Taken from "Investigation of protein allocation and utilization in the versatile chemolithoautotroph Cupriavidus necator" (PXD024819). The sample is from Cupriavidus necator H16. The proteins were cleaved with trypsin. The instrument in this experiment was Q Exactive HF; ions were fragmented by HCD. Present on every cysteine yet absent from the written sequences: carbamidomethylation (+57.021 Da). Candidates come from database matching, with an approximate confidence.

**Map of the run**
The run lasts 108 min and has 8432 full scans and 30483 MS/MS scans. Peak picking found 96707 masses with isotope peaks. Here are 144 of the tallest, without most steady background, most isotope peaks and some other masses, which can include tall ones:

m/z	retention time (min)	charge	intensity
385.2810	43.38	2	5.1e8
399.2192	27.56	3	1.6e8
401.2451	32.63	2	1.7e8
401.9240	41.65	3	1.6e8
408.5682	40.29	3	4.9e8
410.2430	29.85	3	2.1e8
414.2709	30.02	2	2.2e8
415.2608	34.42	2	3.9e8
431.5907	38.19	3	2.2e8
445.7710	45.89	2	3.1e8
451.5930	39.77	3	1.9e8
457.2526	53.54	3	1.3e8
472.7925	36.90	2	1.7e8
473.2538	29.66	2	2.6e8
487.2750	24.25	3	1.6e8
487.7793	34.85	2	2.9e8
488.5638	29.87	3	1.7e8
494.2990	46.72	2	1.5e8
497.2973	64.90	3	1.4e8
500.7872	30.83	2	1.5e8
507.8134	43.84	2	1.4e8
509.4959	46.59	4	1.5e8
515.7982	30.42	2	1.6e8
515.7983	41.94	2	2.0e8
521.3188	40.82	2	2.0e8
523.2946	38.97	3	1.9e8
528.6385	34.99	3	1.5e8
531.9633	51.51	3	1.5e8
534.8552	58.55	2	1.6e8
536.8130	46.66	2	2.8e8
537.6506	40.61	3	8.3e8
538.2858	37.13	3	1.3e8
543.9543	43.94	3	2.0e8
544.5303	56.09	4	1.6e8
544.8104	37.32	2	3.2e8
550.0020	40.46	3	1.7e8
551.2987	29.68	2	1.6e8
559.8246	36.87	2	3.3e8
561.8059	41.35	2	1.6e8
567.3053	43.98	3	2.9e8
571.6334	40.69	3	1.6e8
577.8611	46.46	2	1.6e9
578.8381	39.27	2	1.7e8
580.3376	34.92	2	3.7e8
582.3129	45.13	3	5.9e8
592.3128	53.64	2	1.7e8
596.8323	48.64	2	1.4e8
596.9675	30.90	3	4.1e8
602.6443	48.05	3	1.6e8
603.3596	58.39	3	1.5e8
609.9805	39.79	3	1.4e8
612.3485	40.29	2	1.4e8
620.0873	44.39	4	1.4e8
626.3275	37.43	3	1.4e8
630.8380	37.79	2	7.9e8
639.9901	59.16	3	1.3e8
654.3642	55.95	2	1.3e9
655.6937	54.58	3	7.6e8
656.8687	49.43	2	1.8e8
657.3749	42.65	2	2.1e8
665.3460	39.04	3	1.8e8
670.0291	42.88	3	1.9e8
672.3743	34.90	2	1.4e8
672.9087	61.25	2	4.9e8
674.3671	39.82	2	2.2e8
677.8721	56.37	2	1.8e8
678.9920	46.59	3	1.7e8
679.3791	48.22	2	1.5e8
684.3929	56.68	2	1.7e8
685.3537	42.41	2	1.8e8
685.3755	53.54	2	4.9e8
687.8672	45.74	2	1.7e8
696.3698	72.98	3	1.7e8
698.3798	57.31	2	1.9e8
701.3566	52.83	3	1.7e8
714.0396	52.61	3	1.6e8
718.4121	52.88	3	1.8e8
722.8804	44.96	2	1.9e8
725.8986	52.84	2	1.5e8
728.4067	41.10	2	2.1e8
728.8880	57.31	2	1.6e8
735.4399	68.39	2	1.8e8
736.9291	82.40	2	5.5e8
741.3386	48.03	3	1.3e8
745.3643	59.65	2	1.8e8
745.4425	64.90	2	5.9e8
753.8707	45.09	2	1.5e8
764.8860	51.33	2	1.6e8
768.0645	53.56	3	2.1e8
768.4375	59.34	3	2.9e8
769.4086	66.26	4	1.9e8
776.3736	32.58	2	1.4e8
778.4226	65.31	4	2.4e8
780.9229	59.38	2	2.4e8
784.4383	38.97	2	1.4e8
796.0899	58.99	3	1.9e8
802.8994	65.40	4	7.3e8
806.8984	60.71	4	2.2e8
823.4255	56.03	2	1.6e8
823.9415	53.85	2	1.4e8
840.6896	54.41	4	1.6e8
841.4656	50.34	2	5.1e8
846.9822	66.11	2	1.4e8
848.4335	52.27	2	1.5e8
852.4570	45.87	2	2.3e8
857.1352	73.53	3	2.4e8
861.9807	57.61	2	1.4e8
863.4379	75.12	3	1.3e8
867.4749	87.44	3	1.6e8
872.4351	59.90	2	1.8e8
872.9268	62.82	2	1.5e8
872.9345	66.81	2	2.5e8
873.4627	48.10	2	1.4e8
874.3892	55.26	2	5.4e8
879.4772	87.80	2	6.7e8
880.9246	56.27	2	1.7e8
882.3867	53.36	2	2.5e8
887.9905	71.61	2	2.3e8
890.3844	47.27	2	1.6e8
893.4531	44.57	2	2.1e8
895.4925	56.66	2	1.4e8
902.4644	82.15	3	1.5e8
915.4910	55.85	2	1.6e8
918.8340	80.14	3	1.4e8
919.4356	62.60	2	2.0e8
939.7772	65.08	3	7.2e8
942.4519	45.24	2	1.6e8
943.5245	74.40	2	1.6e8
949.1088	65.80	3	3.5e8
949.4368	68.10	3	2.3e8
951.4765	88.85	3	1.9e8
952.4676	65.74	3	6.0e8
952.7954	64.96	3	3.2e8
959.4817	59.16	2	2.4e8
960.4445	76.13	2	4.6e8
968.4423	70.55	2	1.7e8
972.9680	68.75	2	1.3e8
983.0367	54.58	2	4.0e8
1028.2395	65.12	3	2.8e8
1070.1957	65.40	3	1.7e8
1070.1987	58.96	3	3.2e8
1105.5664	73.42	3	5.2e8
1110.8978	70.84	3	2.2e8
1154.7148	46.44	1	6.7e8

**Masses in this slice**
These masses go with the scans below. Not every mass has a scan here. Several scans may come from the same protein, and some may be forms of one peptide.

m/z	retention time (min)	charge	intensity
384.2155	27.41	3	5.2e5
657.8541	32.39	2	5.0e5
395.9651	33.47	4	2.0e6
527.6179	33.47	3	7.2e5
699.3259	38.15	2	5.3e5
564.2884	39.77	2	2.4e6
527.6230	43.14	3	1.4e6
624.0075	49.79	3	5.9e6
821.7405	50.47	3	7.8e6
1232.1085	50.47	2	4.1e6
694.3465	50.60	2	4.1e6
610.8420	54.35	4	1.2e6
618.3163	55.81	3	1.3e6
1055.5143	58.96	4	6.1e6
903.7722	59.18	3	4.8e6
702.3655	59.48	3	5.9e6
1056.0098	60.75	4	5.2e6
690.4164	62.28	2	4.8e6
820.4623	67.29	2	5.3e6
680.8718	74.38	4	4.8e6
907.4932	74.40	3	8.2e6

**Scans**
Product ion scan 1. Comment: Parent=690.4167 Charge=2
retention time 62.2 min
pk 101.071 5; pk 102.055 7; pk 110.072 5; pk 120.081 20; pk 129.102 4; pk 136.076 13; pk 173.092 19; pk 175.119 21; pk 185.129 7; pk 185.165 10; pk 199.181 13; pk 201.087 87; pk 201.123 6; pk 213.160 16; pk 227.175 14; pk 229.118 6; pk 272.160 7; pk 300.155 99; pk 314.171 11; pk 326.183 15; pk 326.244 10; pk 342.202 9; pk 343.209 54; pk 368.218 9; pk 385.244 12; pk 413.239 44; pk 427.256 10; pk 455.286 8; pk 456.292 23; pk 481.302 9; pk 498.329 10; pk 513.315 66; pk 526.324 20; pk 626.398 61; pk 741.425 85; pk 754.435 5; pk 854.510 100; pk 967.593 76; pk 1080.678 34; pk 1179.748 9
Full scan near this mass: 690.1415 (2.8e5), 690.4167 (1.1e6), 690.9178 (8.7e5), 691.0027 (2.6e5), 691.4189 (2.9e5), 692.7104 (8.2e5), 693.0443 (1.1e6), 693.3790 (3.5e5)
Peak assignments: {"102.055": "Imm-E", "173.092": "a2", "175.119": "y1", "185.165": "VL-28 internal", "199.181": "LL-28 internal", "201.087": "b2", "201.123": "EV-28 internal", "213.160": "VL internal", "227.175": "LL internal", "229.118": "EV internal", "272.160": "a3", "300.155": "b3", "326.183": "y3-17", "326.244": "VLL internal", "342.202": "EVL internal", "343.209": "y3", "385.244": "a4", "413.239": "b4", "455.286": "EVLL internal", "456.292": "y4", "498.329": "a5", "513.315": "y5", "526.324": "b5", "626.398": "y6", "741.425": "y7", "754.435": "b7", "854.510": "y8", "967.593": "y9", "1080.678": "y10", "1179.748": "y11"}
Candidates, best first:
1. AEVLLLDLGLPAR (high)

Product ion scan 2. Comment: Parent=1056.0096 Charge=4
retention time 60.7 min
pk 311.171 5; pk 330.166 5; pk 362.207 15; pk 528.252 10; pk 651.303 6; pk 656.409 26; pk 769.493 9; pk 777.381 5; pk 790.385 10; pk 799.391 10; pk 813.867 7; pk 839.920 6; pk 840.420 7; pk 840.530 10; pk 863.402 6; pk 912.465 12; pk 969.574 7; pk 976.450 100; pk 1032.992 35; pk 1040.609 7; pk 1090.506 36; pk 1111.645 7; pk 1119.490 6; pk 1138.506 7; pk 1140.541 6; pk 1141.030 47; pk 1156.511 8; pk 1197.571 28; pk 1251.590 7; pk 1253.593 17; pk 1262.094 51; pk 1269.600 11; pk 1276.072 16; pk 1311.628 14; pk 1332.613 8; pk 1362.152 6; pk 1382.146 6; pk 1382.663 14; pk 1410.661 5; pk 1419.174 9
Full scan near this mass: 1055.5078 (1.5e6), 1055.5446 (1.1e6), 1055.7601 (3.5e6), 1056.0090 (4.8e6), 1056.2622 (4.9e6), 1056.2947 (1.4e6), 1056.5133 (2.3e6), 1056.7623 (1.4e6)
Peak assignments: {"330.166": "TVE internal", "362.207": "b3", "528.252": "y4", "651.303": "y17^3", "813.867": "y14^2", "863.402": "y15^2", "912.465": "y7", "976.450": "y17^2", "1032.992": "y18^2", "1090.506": "y19^2", "1138.506": "b10-18", "1141.030": "y20^2", "1156.511": "b10", "1197.571": "y21^2", "1251.590": "b11-18", "1253.593": "y10", "1262.094": "y22^2", "1269.600": "b11", "1311.628": "y23^2", "1362.152": "y24^2", "1410.661": "y25-17^2", "1419.174": "y25^2"}
Candidates, best first:
1. VVYFN[Deamidated]SQDTTILNTVEITDLPEVACAAPEDLRDSHER with an M+2 precursor (medium)
2. VVYFNSQ[Deamidated]DTTILNTVEITDLPEVACAAPEDLRDSHER with an M+2 precursor (very low)

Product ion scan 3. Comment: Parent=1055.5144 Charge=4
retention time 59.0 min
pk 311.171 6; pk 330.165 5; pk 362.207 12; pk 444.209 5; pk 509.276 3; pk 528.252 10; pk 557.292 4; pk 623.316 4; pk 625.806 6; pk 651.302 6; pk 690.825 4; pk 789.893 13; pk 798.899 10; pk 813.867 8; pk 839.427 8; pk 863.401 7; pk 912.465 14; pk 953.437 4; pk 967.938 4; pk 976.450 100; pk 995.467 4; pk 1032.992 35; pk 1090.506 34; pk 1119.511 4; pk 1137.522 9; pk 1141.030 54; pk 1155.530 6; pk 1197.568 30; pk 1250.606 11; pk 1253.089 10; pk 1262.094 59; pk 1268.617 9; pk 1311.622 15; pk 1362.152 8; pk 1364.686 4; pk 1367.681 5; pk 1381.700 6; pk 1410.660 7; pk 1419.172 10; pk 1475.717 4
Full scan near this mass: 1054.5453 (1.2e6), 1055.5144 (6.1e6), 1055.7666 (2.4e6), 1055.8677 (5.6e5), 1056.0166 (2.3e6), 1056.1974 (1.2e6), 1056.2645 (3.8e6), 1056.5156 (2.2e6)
Peak assignments: {"330.165": "TVE internal", "362.207": "b3", "444.209": "NTVE internal", "509.276": "b4", "528.252": "y4", "623.316": "b5", "651.302": "y17^3", "813.867": "y14^2", "863.401": "y15^2", "912.465": "y7", "953.437": "b8", "967.938": "y17-17^2", "976.450": "y17^2", "1032.992": "y18^2", "1090.506": "y19^2", "1137.522": "b10-18", "1141.030": "y20^2", "1155.530": "b10", "1197.568": "y21^2", "1250.606": "b11-18", "1253.089": "y22-18^2", "1262.094": "y22^2", "1268.617": "b11", "1311.622": "y23^2", "1362.152": "y24^2", "1381.700": "b12", "1410.660": "y25-17^2", "1419.172": "y25^2", "1475.717": "y26^2"}
Candidates, best first:
1. VVYFNSQDTTILNTVEITDLPEVACAAPEDLRDSHER with an M+1 precursor (high)

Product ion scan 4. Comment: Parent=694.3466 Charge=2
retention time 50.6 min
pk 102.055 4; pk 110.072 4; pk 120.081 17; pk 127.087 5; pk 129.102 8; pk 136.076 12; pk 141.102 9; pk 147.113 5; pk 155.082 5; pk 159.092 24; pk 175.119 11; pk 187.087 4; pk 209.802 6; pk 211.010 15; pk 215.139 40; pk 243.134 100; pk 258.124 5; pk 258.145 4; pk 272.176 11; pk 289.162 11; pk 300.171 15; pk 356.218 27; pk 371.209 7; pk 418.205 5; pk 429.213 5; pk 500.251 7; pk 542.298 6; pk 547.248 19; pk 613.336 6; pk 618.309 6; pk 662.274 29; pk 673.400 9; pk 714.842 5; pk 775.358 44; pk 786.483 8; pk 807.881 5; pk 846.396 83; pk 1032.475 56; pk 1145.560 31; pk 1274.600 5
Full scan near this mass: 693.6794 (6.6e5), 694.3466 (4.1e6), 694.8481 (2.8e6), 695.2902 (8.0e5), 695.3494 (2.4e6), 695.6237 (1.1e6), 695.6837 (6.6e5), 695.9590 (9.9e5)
Peak assignments: {"102.055": "Imm-E", "159.092": "Imm-W", "175.119": "y1", "215.139": "a2", "243.134": "b2", "258.124": "WA internal", "272.176": "LW-28 internal", "289.162": "y2", "300.171": "LW internal", "356.218": "b3", "371.209": "LWA internal", "418.205": "y3", "429.213": "ELW internal", "500.251": "ELWA internal", "542.298": "b4", "547.248": "y4", "613.336": "b5", "662.274": "y5", "775.358": "y6", "846.396": "y7", "1032.475": "y8", "1145.560": "y9", "1274.600": "y10"}
Candidates, best first:
1. IELWALDEENR (high)

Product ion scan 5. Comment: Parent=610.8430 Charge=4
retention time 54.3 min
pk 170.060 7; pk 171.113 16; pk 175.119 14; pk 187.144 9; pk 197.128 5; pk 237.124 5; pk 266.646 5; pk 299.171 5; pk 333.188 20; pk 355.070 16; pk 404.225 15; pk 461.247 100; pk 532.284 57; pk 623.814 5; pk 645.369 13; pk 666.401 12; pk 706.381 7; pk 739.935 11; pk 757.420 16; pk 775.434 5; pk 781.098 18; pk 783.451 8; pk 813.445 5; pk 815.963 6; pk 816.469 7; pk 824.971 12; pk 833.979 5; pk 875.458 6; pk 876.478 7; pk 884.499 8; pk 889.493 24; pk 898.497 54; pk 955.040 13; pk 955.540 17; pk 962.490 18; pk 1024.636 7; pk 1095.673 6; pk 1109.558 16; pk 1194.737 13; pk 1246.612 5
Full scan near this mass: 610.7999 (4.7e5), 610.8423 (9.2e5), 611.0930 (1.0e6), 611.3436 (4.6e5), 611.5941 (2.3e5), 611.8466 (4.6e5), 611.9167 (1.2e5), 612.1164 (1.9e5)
Peak assignments: {"171.113": "b2", "175.119": "y1", "266.646": "y6^2", "299.171": "b3", "333.188": "y3", "404.225": "y4", "461.247": "y5", "532.284": "y6", "623.814": "y12^2", "645.369": "y7", "666.401": "b12^2", "739.935": "b13^2", "757.420": "y21^3", "781.098": "y22^3", "783.451": "b14^2", "824.971": "b15-18^2", "833.979": "b15^2", "875.458": "y9", "889.493": "b16-18^2", "898.497": "b16^2", "955.040": "b17^2", "955.540": "b17^2+i", "962.490": "y10", "1109.558": "y11", "1194.737": "b11", "1246.612": "y12"}
Candidates, best first:
1. VAQLRPGLVFLHFSTELAGASAR (high)

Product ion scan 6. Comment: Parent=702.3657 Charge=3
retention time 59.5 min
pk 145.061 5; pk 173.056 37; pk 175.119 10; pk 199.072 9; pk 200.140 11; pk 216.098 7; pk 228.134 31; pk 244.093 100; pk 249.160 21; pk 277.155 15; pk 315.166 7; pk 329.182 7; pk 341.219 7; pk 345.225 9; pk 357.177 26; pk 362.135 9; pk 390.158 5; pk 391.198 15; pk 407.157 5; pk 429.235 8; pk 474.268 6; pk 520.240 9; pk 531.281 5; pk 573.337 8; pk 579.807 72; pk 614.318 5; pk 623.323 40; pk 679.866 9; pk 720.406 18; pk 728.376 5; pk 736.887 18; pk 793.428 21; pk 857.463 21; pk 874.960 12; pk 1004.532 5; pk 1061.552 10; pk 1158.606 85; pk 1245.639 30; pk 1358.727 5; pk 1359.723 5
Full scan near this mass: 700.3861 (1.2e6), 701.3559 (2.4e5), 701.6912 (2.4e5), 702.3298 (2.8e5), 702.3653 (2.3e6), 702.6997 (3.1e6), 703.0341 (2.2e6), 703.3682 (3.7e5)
Peak assignments: {"145.061": "a2", "173.056": "b2", "175.119": "y1", "200.140": "LN-28 internal", "216.098": "a3", "228.134": "LN internal", "244.093": "b3", "249.160": "LY-28 internal", "277.155": "LY internal", "315.166": "NLS internal", "329.182": "a4", "341.219": "LNL internal", "345.225": "y3", "357.177": "b4", "391.198": "YLN internal", "429.235": "y7^2", "474.268": "y4", "520.240": "b5", "531.281": "y9^2", "573.337": "y5", "579.807": "y10^2", "614.318": "y11-18^2", "623.323": "y11^2", "679.866": "y12^2", "720.406": "y6", "728.376": "y13-17^2", "736.887": "y13^2", "793.428": "y14^2", "857.463": "y7", "874.960": "y15^2", "1004.532": "y8", "1061.552": "y9", "1158.606": "y10", "1245.639": "y11", "1358.727": "y12", "1359.723": "y12+i"}
Candidates, best first:
1. DGALYLNLSPGFHFVEAVR (high)

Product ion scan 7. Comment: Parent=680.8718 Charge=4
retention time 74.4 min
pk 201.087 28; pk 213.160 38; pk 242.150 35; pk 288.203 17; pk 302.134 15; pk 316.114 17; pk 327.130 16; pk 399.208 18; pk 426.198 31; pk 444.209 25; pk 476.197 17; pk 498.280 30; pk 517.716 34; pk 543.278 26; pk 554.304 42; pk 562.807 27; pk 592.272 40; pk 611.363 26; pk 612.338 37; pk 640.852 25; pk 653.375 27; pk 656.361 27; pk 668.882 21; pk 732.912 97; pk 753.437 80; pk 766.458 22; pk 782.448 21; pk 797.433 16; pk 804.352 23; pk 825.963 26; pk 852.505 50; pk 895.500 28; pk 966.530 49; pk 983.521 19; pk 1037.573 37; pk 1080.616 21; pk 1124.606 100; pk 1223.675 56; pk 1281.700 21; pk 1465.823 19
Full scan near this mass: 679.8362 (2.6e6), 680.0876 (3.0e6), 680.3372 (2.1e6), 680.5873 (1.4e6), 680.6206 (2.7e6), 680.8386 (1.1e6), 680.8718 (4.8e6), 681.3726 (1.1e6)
Peak assignments: {"201.087": "AE internal", "213.160": "VL internal", "242.150": "GAI internal", "288.203": "y2", "302.134": "DSV internal", "327.130": "b4-18", "426.198": "b5-18", "444.209": "b5", "543.278": "b6", "554.304": "y4", "562.807": "y10^2", "612.338": "y11^2", "653.375": "y5", "656.361": "b7", "668.882": "y12^2", "732.912": "y14^2", "766.458": "y6", "782.448": "y15^2", "825.963": "y16^2", "895.500": "y7", "966.530": "y8", "1037.573": "y9", "1124.606": "y10", "1223.675": "y11"}
Candidates, best first:
1. AADSVVLVADQSVGAIVSAAELVHELR with an M+1 precursor (high)

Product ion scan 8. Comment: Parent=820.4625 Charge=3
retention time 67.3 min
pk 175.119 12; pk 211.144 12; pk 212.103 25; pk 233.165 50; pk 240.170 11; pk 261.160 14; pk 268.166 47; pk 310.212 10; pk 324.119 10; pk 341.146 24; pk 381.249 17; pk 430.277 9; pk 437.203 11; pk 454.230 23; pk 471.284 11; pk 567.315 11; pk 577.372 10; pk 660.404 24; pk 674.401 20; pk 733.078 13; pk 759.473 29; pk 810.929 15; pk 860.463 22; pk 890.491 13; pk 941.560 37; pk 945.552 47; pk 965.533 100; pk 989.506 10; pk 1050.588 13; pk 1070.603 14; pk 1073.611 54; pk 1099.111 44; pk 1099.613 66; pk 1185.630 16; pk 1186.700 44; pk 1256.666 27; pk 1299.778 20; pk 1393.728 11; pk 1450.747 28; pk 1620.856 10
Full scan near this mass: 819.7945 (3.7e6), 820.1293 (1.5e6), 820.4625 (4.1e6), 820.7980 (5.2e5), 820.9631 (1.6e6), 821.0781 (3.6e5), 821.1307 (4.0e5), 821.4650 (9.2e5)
Peak assignments: {"175.119": "y1", "211.144": "LP internal", "233.165": "a2", "261.160": "b2", "268.166": "PGL internal", "310.212": "PLV internal", "381.249": "GLPL internal", "430.277": "y4", "471.284": "y9^2", "577.372": "PGLPLV internal", "674.401": "y6", "733.078": "y22^3", "810.929": "y16^2", "860.463": "y17^2", "941.560": "y9", "965.533": "y19^2", "1050.588": "y21^2", "1070.603": "y10", "1099.111": "y22^2", "1099.613": "y22^2+i", "1185.630": "y11", "1256.666": "y12", "1393.728": "y13", "1450.747": "y14", "1620.856": "y16"}
Candidates, best first:
1. LFPGLPLVAVGHADEPGIMLAALR with an M+2 precursor (high)

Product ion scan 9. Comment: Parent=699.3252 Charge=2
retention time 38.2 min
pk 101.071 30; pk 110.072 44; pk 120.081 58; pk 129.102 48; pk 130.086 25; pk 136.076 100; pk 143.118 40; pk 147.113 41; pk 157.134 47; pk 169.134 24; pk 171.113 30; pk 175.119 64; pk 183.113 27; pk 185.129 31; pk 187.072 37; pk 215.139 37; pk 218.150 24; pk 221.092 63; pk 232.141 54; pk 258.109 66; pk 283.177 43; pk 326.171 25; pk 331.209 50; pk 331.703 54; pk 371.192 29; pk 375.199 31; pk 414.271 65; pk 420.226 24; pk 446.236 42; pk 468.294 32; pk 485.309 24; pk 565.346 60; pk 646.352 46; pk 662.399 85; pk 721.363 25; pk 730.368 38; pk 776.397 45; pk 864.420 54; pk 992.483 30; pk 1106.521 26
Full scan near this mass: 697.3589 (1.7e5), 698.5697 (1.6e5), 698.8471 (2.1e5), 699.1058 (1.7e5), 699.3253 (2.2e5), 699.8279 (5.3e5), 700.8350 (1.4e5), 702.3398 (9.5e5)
Peak assignments: {"101.071": "Imm-Q", "136.076": "Imm-Y", "175.119": "y1", "221.092": "b2", "232.141": "y2", "331.209": "y3", "446.236": "y4", "646.352": "y6", "864.420": "y7", "992.483": "y8", "1106.521": "y9"}
Candidates, best first:
1. YGANQW[Dioxidation]SLDVGR (fairly high)

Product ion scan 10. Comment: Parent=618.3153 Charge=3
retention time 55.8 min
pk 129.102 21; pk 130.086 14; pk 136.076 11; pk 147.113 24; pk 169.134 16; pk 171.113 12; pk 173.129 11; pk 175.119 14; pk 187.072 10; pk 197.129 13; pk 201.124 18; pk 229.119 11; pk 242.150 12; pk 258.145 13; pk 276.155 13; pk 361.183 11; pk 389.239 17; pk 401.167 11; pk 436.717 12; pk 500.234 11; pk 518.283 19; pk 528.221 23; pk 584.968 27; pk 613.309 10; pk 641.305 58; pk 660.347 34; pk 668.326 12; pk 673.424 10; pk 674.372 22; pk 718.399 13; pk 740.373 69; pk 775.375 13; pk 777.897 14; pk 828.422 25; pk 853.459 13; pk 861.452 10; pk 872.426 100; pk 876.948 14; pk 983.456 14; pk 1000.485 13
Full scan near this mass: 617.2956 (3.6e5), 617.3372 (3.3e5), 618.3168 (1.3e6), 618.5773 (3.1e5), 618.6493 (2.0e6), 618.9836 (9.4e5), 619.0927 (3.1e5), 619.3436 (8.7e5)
Peak assignments: {"171.113": "IG internal", "175.119": "y1", "187.072": "GE internal", "201.124": "DI-28 internal", "229.119": "DI internal", "242.150": "LQ internal", "361.183": "y3", "436.717": "y7^2", "528.221": "b5", "613.309": "a6", "641.305": "b6", "660.347": "y5", "740.373": "b7", "775.375": "y6", "853.459": "b8", "872.426": "y7", "983.456": "y8-17", "1000.485": "y8"}
Candidates, best first:
1. HGAFDIVLQPDWIGER (high)

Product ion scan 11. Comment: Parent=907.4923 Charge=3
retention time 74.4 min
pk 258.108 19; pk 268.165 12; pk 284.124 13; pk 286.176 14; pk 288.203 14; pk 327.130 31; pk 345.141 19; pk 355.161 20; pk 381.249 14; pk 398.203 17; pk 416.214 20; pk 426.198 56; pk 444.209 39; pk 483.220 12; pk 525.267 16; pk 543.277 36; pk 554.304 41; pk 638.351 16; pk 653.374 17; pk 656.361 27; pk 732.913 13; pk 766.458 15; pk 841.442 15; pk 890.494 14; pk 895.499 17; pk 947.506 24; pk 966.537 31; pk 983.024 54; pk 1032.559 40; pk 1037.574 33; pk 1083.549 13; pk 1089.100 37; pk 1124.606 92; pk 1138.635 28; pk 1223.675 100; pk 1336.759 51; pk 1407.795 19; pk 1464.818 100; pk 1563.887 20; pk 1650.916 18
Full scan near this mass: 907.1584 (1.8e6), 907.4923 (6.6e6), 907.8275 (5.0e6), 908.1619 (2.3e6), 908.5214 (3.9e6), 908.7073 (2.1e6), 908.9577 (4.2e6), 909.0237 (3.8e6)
Peak assignments: {"258.108": "b3", "268.165": "SVV-18 internal", "286.176": "SVV internal", "288.203": "y2", "327.130": "b4-18", "345.141": "b4", "416.214": "a5", "426.198": "b5-18", "444.209": "b5", "525.267": "b6-18", "543.277": "b6", "554.304": "y4", "638.351": "b7-18", "653.374": "y5", "656.361": "b7", "732.913": "y14^2", "766.458": "y6", "895.499": "y7", "947.506": "y18^2", "966.537": "y8", "983.024": "y19^2", "1032.559": "y20^2", "1037.574": "y9", "1089.100": "y21^2", "1124.606": "y10", "1138.635": "y22^2", "1223.675": "y11", "1336.759": "y12", "1407.795": "y13", "1464.818": "y14", "1563.887": "y15", "1650.916": "y16"}
Candidates, best first:
1. AADSVVLVADQSVGAIVSAAELVHELR with an M+1 precursor (high)

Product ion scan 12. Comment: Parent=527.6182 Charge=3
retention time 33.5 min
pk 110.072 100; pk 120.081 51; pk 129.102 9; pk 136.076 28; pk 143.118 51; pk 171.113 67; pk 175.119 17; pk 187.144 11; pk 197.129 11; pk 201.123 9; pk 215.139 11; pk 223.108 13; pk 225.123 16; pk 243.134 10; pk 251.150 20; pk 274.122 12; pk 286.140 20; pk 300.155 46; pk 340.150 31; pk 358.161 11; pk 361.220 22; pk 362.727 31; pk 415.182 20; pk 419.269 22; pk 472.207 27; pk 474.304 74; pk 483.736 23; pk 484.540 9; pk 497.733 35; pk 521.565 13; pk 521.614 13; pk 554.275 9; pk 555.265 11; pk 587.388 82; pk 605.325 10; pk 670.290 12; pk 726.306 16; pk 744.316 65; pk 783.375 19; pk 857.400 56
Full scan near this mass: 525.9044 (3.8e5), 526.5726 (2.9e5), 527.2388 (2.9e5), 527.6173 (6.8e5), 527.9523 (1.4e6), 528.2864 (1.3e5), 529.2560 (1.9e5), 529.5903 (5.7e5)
Peak assignments: {"110.072": "Imm-H", "175.119": "y1", "201.123": "a2", "251.150": "LH internal", "340.150": "b3-18", "358.161": "b3", "361.220": "y3", "362.727": "y6^2", "419.269": "y7^2", "474.304": "y4", "497.733": "b8^2", "521.614": "precursor-18^3", "554.275": "b9^2", "587.388": "y5", "726.306": "b6-18", "744.316": "b6", "857.400": "b7"}
Candidates, best first:
1. EVERDDLHLLVSR (high)

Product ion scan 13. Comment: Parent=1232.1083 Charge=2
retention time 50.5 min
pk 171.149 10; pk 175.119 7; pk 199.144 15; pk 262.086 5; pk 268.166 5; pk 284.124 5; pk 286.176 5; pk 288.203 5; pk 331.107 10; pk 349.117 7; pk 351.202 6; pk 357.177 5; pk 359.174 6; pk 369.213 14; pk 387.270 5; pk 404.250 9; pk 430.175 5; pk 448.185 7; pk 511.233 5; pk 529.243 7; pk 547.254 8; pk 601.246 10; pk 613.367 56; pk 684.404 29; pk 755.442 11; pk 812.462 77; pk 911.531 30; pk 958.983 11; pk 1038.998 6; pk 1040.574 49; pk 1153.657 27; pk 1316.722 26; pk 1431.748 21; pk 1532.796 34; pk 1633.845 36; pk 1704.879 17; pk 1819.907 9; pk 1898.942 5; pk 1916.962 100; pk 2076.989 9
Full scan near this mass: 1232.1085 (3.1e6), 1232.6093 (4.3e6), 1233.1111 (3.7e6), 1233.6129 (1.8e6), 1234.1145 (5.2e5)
Peak assignments: {"171.149": "a2", "175.119": "y1", "199.144": "b2", "262.086": "TC internal", "268.166": "b3-18", "284.124": "PDA internal", "286.176": "b3", "288.203": "y2", "331.107": "STC-18 internal", "349.117": "STC internal", "357.177": "EVGA internal", "369.213": "b4-18", "387.270": "y3", "448.185": "VSTC internal", "529.243": "b5-18", "547.254": "b5", "601.246": "PDATTD internal", "613.367": "y5", "684.404": "y6", "755.442": "y7", "812.462": "y8", "911.531": "y9", "958.983": "y18^2", "1038.998": "y19^2", "1040.574": "y10", "1153.657": "y11", "1316.722": "y12", "1431.748": "y13", "1532.796": "y14", "1633.845": "y15", "1704.879": "y16", "1819.907": "y17", "1898.942": "y18-18", "1916.962": "y18", "2076.989": "y19"}
Candidates, best first:
1. VVSTCPDATTDYIEVGAAPEVLR (high)

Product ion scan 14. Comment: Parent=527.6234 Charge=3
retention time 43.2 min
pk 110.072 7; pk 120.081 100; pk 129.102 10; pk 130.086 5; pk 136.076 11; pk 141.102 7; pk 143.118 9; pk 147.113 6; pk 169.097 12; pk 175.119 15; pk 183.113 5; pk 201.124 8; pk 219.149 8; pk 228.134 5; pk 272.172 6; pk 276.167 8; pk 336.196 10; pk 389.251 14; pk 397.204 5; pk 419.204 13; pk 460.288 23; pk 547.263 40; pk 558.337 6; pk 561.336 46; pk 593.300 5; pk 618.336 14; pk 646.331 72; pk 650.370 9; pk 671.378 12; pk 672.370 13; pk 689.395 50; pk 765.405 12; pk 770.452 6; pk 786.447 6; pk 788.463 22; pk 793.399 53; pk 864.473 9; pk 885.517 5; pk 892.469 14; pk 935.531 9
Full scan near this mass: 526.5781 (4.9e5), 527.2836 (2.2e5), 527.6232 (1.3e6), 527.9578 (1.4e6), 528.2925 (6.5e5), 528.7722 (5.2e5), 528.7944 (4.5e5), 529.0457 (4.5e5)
Peak assignments: {"120.081": "Imm-F", "175.119": "y1", "228.134": "QV internal", "276.167": "y2", "336.196": "y6-18^2", "389.251": "y3", "397.204": "b6^2", "419.204": "b3", "460.288": "y4", "547.263": "b4", "561.336": "y5", "618.336": "a5", "646.331": "b5", "671.378": "y6-18", "672.370": "y6-17", "689.395": "y6", "765.405": "a6", "770.452": "y7-18", "788.463": "y7", "793.399": "b6", "864.473": "a7", "892.469": "b7", "935.531": "y8"}
Candidates, best first:
1. RFDQVFVQTALTR (high)

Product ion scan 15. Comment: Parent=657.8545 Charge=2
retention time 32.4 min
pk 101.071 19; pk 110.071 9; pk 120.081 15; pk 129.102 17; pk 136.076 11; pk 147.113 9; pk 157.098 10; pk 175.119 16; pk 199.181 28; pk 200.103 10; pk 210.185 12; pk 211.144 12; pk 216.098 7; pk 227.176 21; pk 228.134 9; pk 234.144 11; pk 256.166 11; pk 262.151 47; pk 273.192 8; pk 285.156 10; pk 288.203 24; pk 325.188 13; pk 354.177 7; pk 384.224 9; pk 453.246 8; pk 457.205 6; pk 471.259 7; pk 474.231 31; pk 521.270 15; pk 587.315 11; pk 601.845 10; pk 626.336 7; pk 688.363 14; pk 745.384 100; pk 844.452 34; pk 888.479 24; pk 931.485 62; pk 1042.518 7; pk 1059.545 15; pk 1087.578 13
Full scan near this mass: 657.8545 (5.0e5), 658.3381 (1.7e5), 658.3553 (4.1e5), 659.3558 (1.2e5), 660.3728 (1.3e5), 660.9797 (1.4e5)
Peak assignments: {"101.071": "Imm-Q", "129.102": "a2", "157.098": "b2", "175.119": "y1", "211.144": "LP internal", "216.098": "QS internal", "228.134": "VQ internal", "256.166": "b3", "262.151": "y2", "285.156": "GVQ internal", "384.224": "b4", "453.246": "b5-18", "457.205": "y4-17", "471.259": "b5", "474.231": "y4", "521.270": "y10-18^2", "587.315": "y5", "688.363": "y6", "745.384": "y7", "844.452": "y8", "931.485": "y9", "1042.518": "y10-17", "1059.545": "y10"}
Candidates, best first:
1. VGVQSVGTLPDSR (high)

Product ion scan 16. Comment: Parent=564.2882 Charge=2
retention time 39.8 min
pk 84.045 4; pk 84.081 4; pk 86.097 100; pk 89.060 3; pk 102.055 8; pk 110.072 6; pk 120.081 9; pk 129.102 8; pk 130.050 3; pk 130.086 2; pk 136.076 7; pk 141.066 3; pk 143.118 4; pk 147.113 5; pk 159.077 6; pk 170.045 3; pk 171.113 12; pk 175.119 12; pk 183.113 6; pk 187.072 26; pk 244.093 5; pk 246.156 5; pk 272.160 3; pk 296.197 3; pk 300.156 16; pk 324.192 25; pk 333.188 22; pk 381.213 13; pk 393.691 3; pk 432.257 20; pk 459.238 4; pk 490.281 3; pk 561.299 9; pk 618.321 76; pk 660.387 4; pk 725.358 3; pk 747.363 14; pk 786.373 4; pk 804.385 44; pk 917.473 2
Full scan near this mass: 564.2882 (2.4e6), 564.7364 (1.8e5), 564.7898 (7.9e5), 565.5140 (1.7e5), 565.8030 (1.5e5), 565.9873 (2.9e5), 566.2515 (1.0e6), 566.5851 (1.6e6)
Peak assignments: {"84.045": "a1", "86.097": "Imm-L/I", "102.055": "Imm-E", "141.066": "SA-18 internal", "143.118": "LG-28 internal", "159.077": "SA internal", "171.113": "LG internal", "175.119": "y1", "183.113": "a2", "187.072": "GE internal", "244.093": "GEG internal", "246.156": "y2", "296.197": "a3", "300.156": "LGE internal", "324.192": "b3", "333.188": "y3", "381.213": "b4", "393.691": "y8-18^2", "432.257": "y4", "459.238": "y9^2", "561.299": "y5", "618.321": "y6", "747.363": "y7", "786.373": "y8-18", "804.385": "y8", "917.473": "y9"}
Candidates, best first:
1. [Gln->pyro-Glu]-QVLGEGEVSAR (high)

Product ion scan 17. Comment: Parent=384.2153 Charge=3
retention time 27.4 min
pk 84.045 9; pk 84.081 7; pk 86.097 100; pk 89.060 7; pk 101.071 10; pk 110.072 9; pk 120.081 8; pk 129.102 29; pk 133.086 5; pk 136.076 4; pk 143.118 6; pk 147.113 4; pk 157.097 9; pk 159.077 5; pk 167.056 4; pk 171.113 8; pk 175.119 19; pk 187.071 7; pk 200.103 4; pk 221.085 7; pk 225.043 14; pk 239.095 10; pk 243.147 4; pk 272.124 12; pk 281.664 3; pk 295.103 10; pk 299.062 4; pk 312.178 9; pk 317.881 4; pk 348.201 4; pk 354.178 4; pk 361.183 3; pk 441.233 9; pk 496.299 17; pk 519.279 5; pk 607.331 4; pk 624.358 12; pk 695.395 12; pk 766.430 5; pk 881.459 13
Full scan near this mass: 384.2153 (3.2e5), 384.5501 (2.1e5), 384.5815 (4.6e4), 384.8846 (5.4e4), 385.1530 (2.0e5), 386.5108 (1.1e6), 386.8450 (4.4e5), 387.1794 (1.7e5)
Peak assignments: {"84.045": "Imm-Q-17", "86.097": "Imm-L/I", "101.071": "Imm-Q", "110.072": "Imm-H", "129.102": "GV-28 internal", "143.118": "a2", "157.097": "GV internal", "159.077": "DA-28 internal", "171.113": "b2", "175.119": "y1", "187.071": "DA internal", "200.103": "AQ internal", "272.124": "GVD internal", "312.178": "y2", "348.201": "y6^2", "441.233": "y8^2", "496.299": "y4", "519.279": "y10^2", "607.331": "y5-17", "624.358": "y5", "695.395": "y6", "766.430": "y7", "881.459": "y8"}
Candidates, best first:
1. LGVDAAQIAHR (high)

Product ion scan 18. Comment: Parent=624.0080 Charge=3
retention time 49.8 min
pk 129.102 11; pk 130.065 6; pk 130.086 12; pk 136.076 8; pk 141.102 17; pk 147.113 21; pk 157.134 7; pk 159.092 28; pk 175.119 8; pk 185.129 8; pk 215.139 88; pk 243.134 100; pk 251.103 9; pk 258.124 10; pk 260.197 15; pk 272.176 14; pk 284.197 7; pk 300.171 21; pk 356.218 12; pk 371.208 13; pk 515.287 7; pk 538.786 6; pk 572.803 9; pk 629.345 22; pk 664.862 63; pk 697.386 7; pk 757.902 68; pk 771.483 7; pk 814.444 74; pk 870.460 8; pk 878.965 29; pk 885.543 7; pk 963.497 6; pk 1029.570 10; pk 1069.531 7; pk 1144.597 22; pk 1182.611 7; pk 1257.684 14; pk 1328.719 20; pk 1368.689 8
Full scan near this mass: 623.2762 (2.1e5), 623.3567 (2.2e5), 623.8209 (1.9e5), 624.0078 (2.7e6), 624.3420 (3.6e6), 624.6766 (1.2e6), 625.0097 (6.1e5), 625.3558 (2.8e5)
Compared with scan 4, the neutral mass is about 482.32 Da heavier. Shared peaks include that scan's b2 and b3. Shifted by that mass: that scan's y2 to 771.483 (y6 here), y4 to 1029.570 (y8 here), y5 to 1144.597 (y9 here), y6 to 1257.684 (y10 here), y7 to 1328.719 (y11 here).
Peak assignments: {"129.102": "y1-18", "130.086": "y1-17", "147.113": "y1", "157.134": "AL-28 internal", "159.092": "Imm-W", "185.129": "AL internal", "215.139": "a2", "243.134": "b2", "258.124": "WA internal", "260.197": "y2", "272.176": "LW-28 internal", "300.171": "LW internal", "356.218": "b3", "371.208": "LWA internal", "515.287": "y8^2", "572.803": "y9^2", "629.345": "y10^2", "664.862": "y11^2", "757.902": "y12^2", "771.483": "y6", "814.444": "y13^2", "870.460": "y14-17^2", "878.965": "y14^2", "1029.570": "y8", "1144.597": "y9", "1257.684": "y10", "1328.719": "y11"}
Candidates, best first:
1. IELWALDEENRQLLK (high)

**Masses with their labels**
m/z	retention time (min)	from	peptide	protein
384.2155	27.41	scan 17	LGVDAAQIAHR	cpaE2
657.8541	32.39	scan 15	VGVQSVGTLPDSR	cpaE2
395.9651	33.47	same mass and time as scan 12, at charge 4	EVERDDLHLLVSR	cpaE2
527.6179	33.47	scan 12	EVERDDLHLLVSR	cpaE2
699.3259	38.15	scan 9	YGANQW[Dioxidation]SLDVGR	hoxQ
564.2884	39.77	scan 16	[Gln->pyro-Glu]-QVLGEGEVSAR	hoxQ
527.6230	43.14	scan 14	RFDQVFVQTALTR	cpaE2
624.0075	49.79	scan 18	IELWALDEENRQLLK	hoxQ
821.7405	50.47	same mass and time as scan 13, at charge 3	VVSTCPDATTDYIEVGAAPEVLR	hoxQ
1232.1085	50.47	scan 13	VVSTCPDATTDYIEVGAAPEVLR	hoxQ
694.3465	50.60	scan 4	IELWALDEENR	hoxQ
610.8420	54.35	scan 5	VAQLRPGLVFLHFSTELAGASAR	cpaE2
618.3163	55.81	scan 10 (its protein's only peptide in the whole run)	HGAFDIVLQPDWIGER	Type VI secretion system baseplate subunit TssK (A0A1K0II71) (rests on one peptide)
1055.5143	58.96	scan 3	VVYFNSQDTTILNTVEITDLPEVACAAPEDLRDSHER with an M+1 precursor	hoxQ
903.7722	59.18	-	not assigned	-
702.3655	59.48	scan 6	DGALYLNLSPGFHFVEAVR	cpaE2
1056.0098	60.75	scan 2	VVYFN[Deamidated]SQDTTILNTVEITDLPEVACAAPEDLRDSHER with an M+2 precursor (uncertain)	hoxQ
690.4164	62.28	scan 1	AEVLLLDLGLPAR	cpaE2
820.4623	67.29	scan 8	LFPGLPLVAVGHADEPGIMLAALR with an M+2 precursor	cpaE2
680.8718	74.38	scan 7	AADSVVLVADQSVGAIVSAAELVHELR with an M+1 precursor	cpaE2
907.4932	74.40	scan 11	AADSVVLVADQSVGAIVSAAELVHELR with an M+1 precursor	cpaE2

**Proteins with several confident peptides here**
- Scans 1, 5, 6, 7, 8, 11, 12, 14, 15 and 17: 9 peptides of Flp pilus assembly ATPase (cpaE2, Q0K4T7). These scans cover residues 41-63, 71-94, 172-203, 207-219, 277-303, 306-318 and 323-346 of its 413 residues.
- Scans 2, 3, 4, 9, 13, 16 and 18: 6 peptides of Hydrogenase expression/formation protein HoxQ (hoxQ, P31911). These scans cover residues 74-99, 119-141, 146-157 and 235-271 of its 282 residues.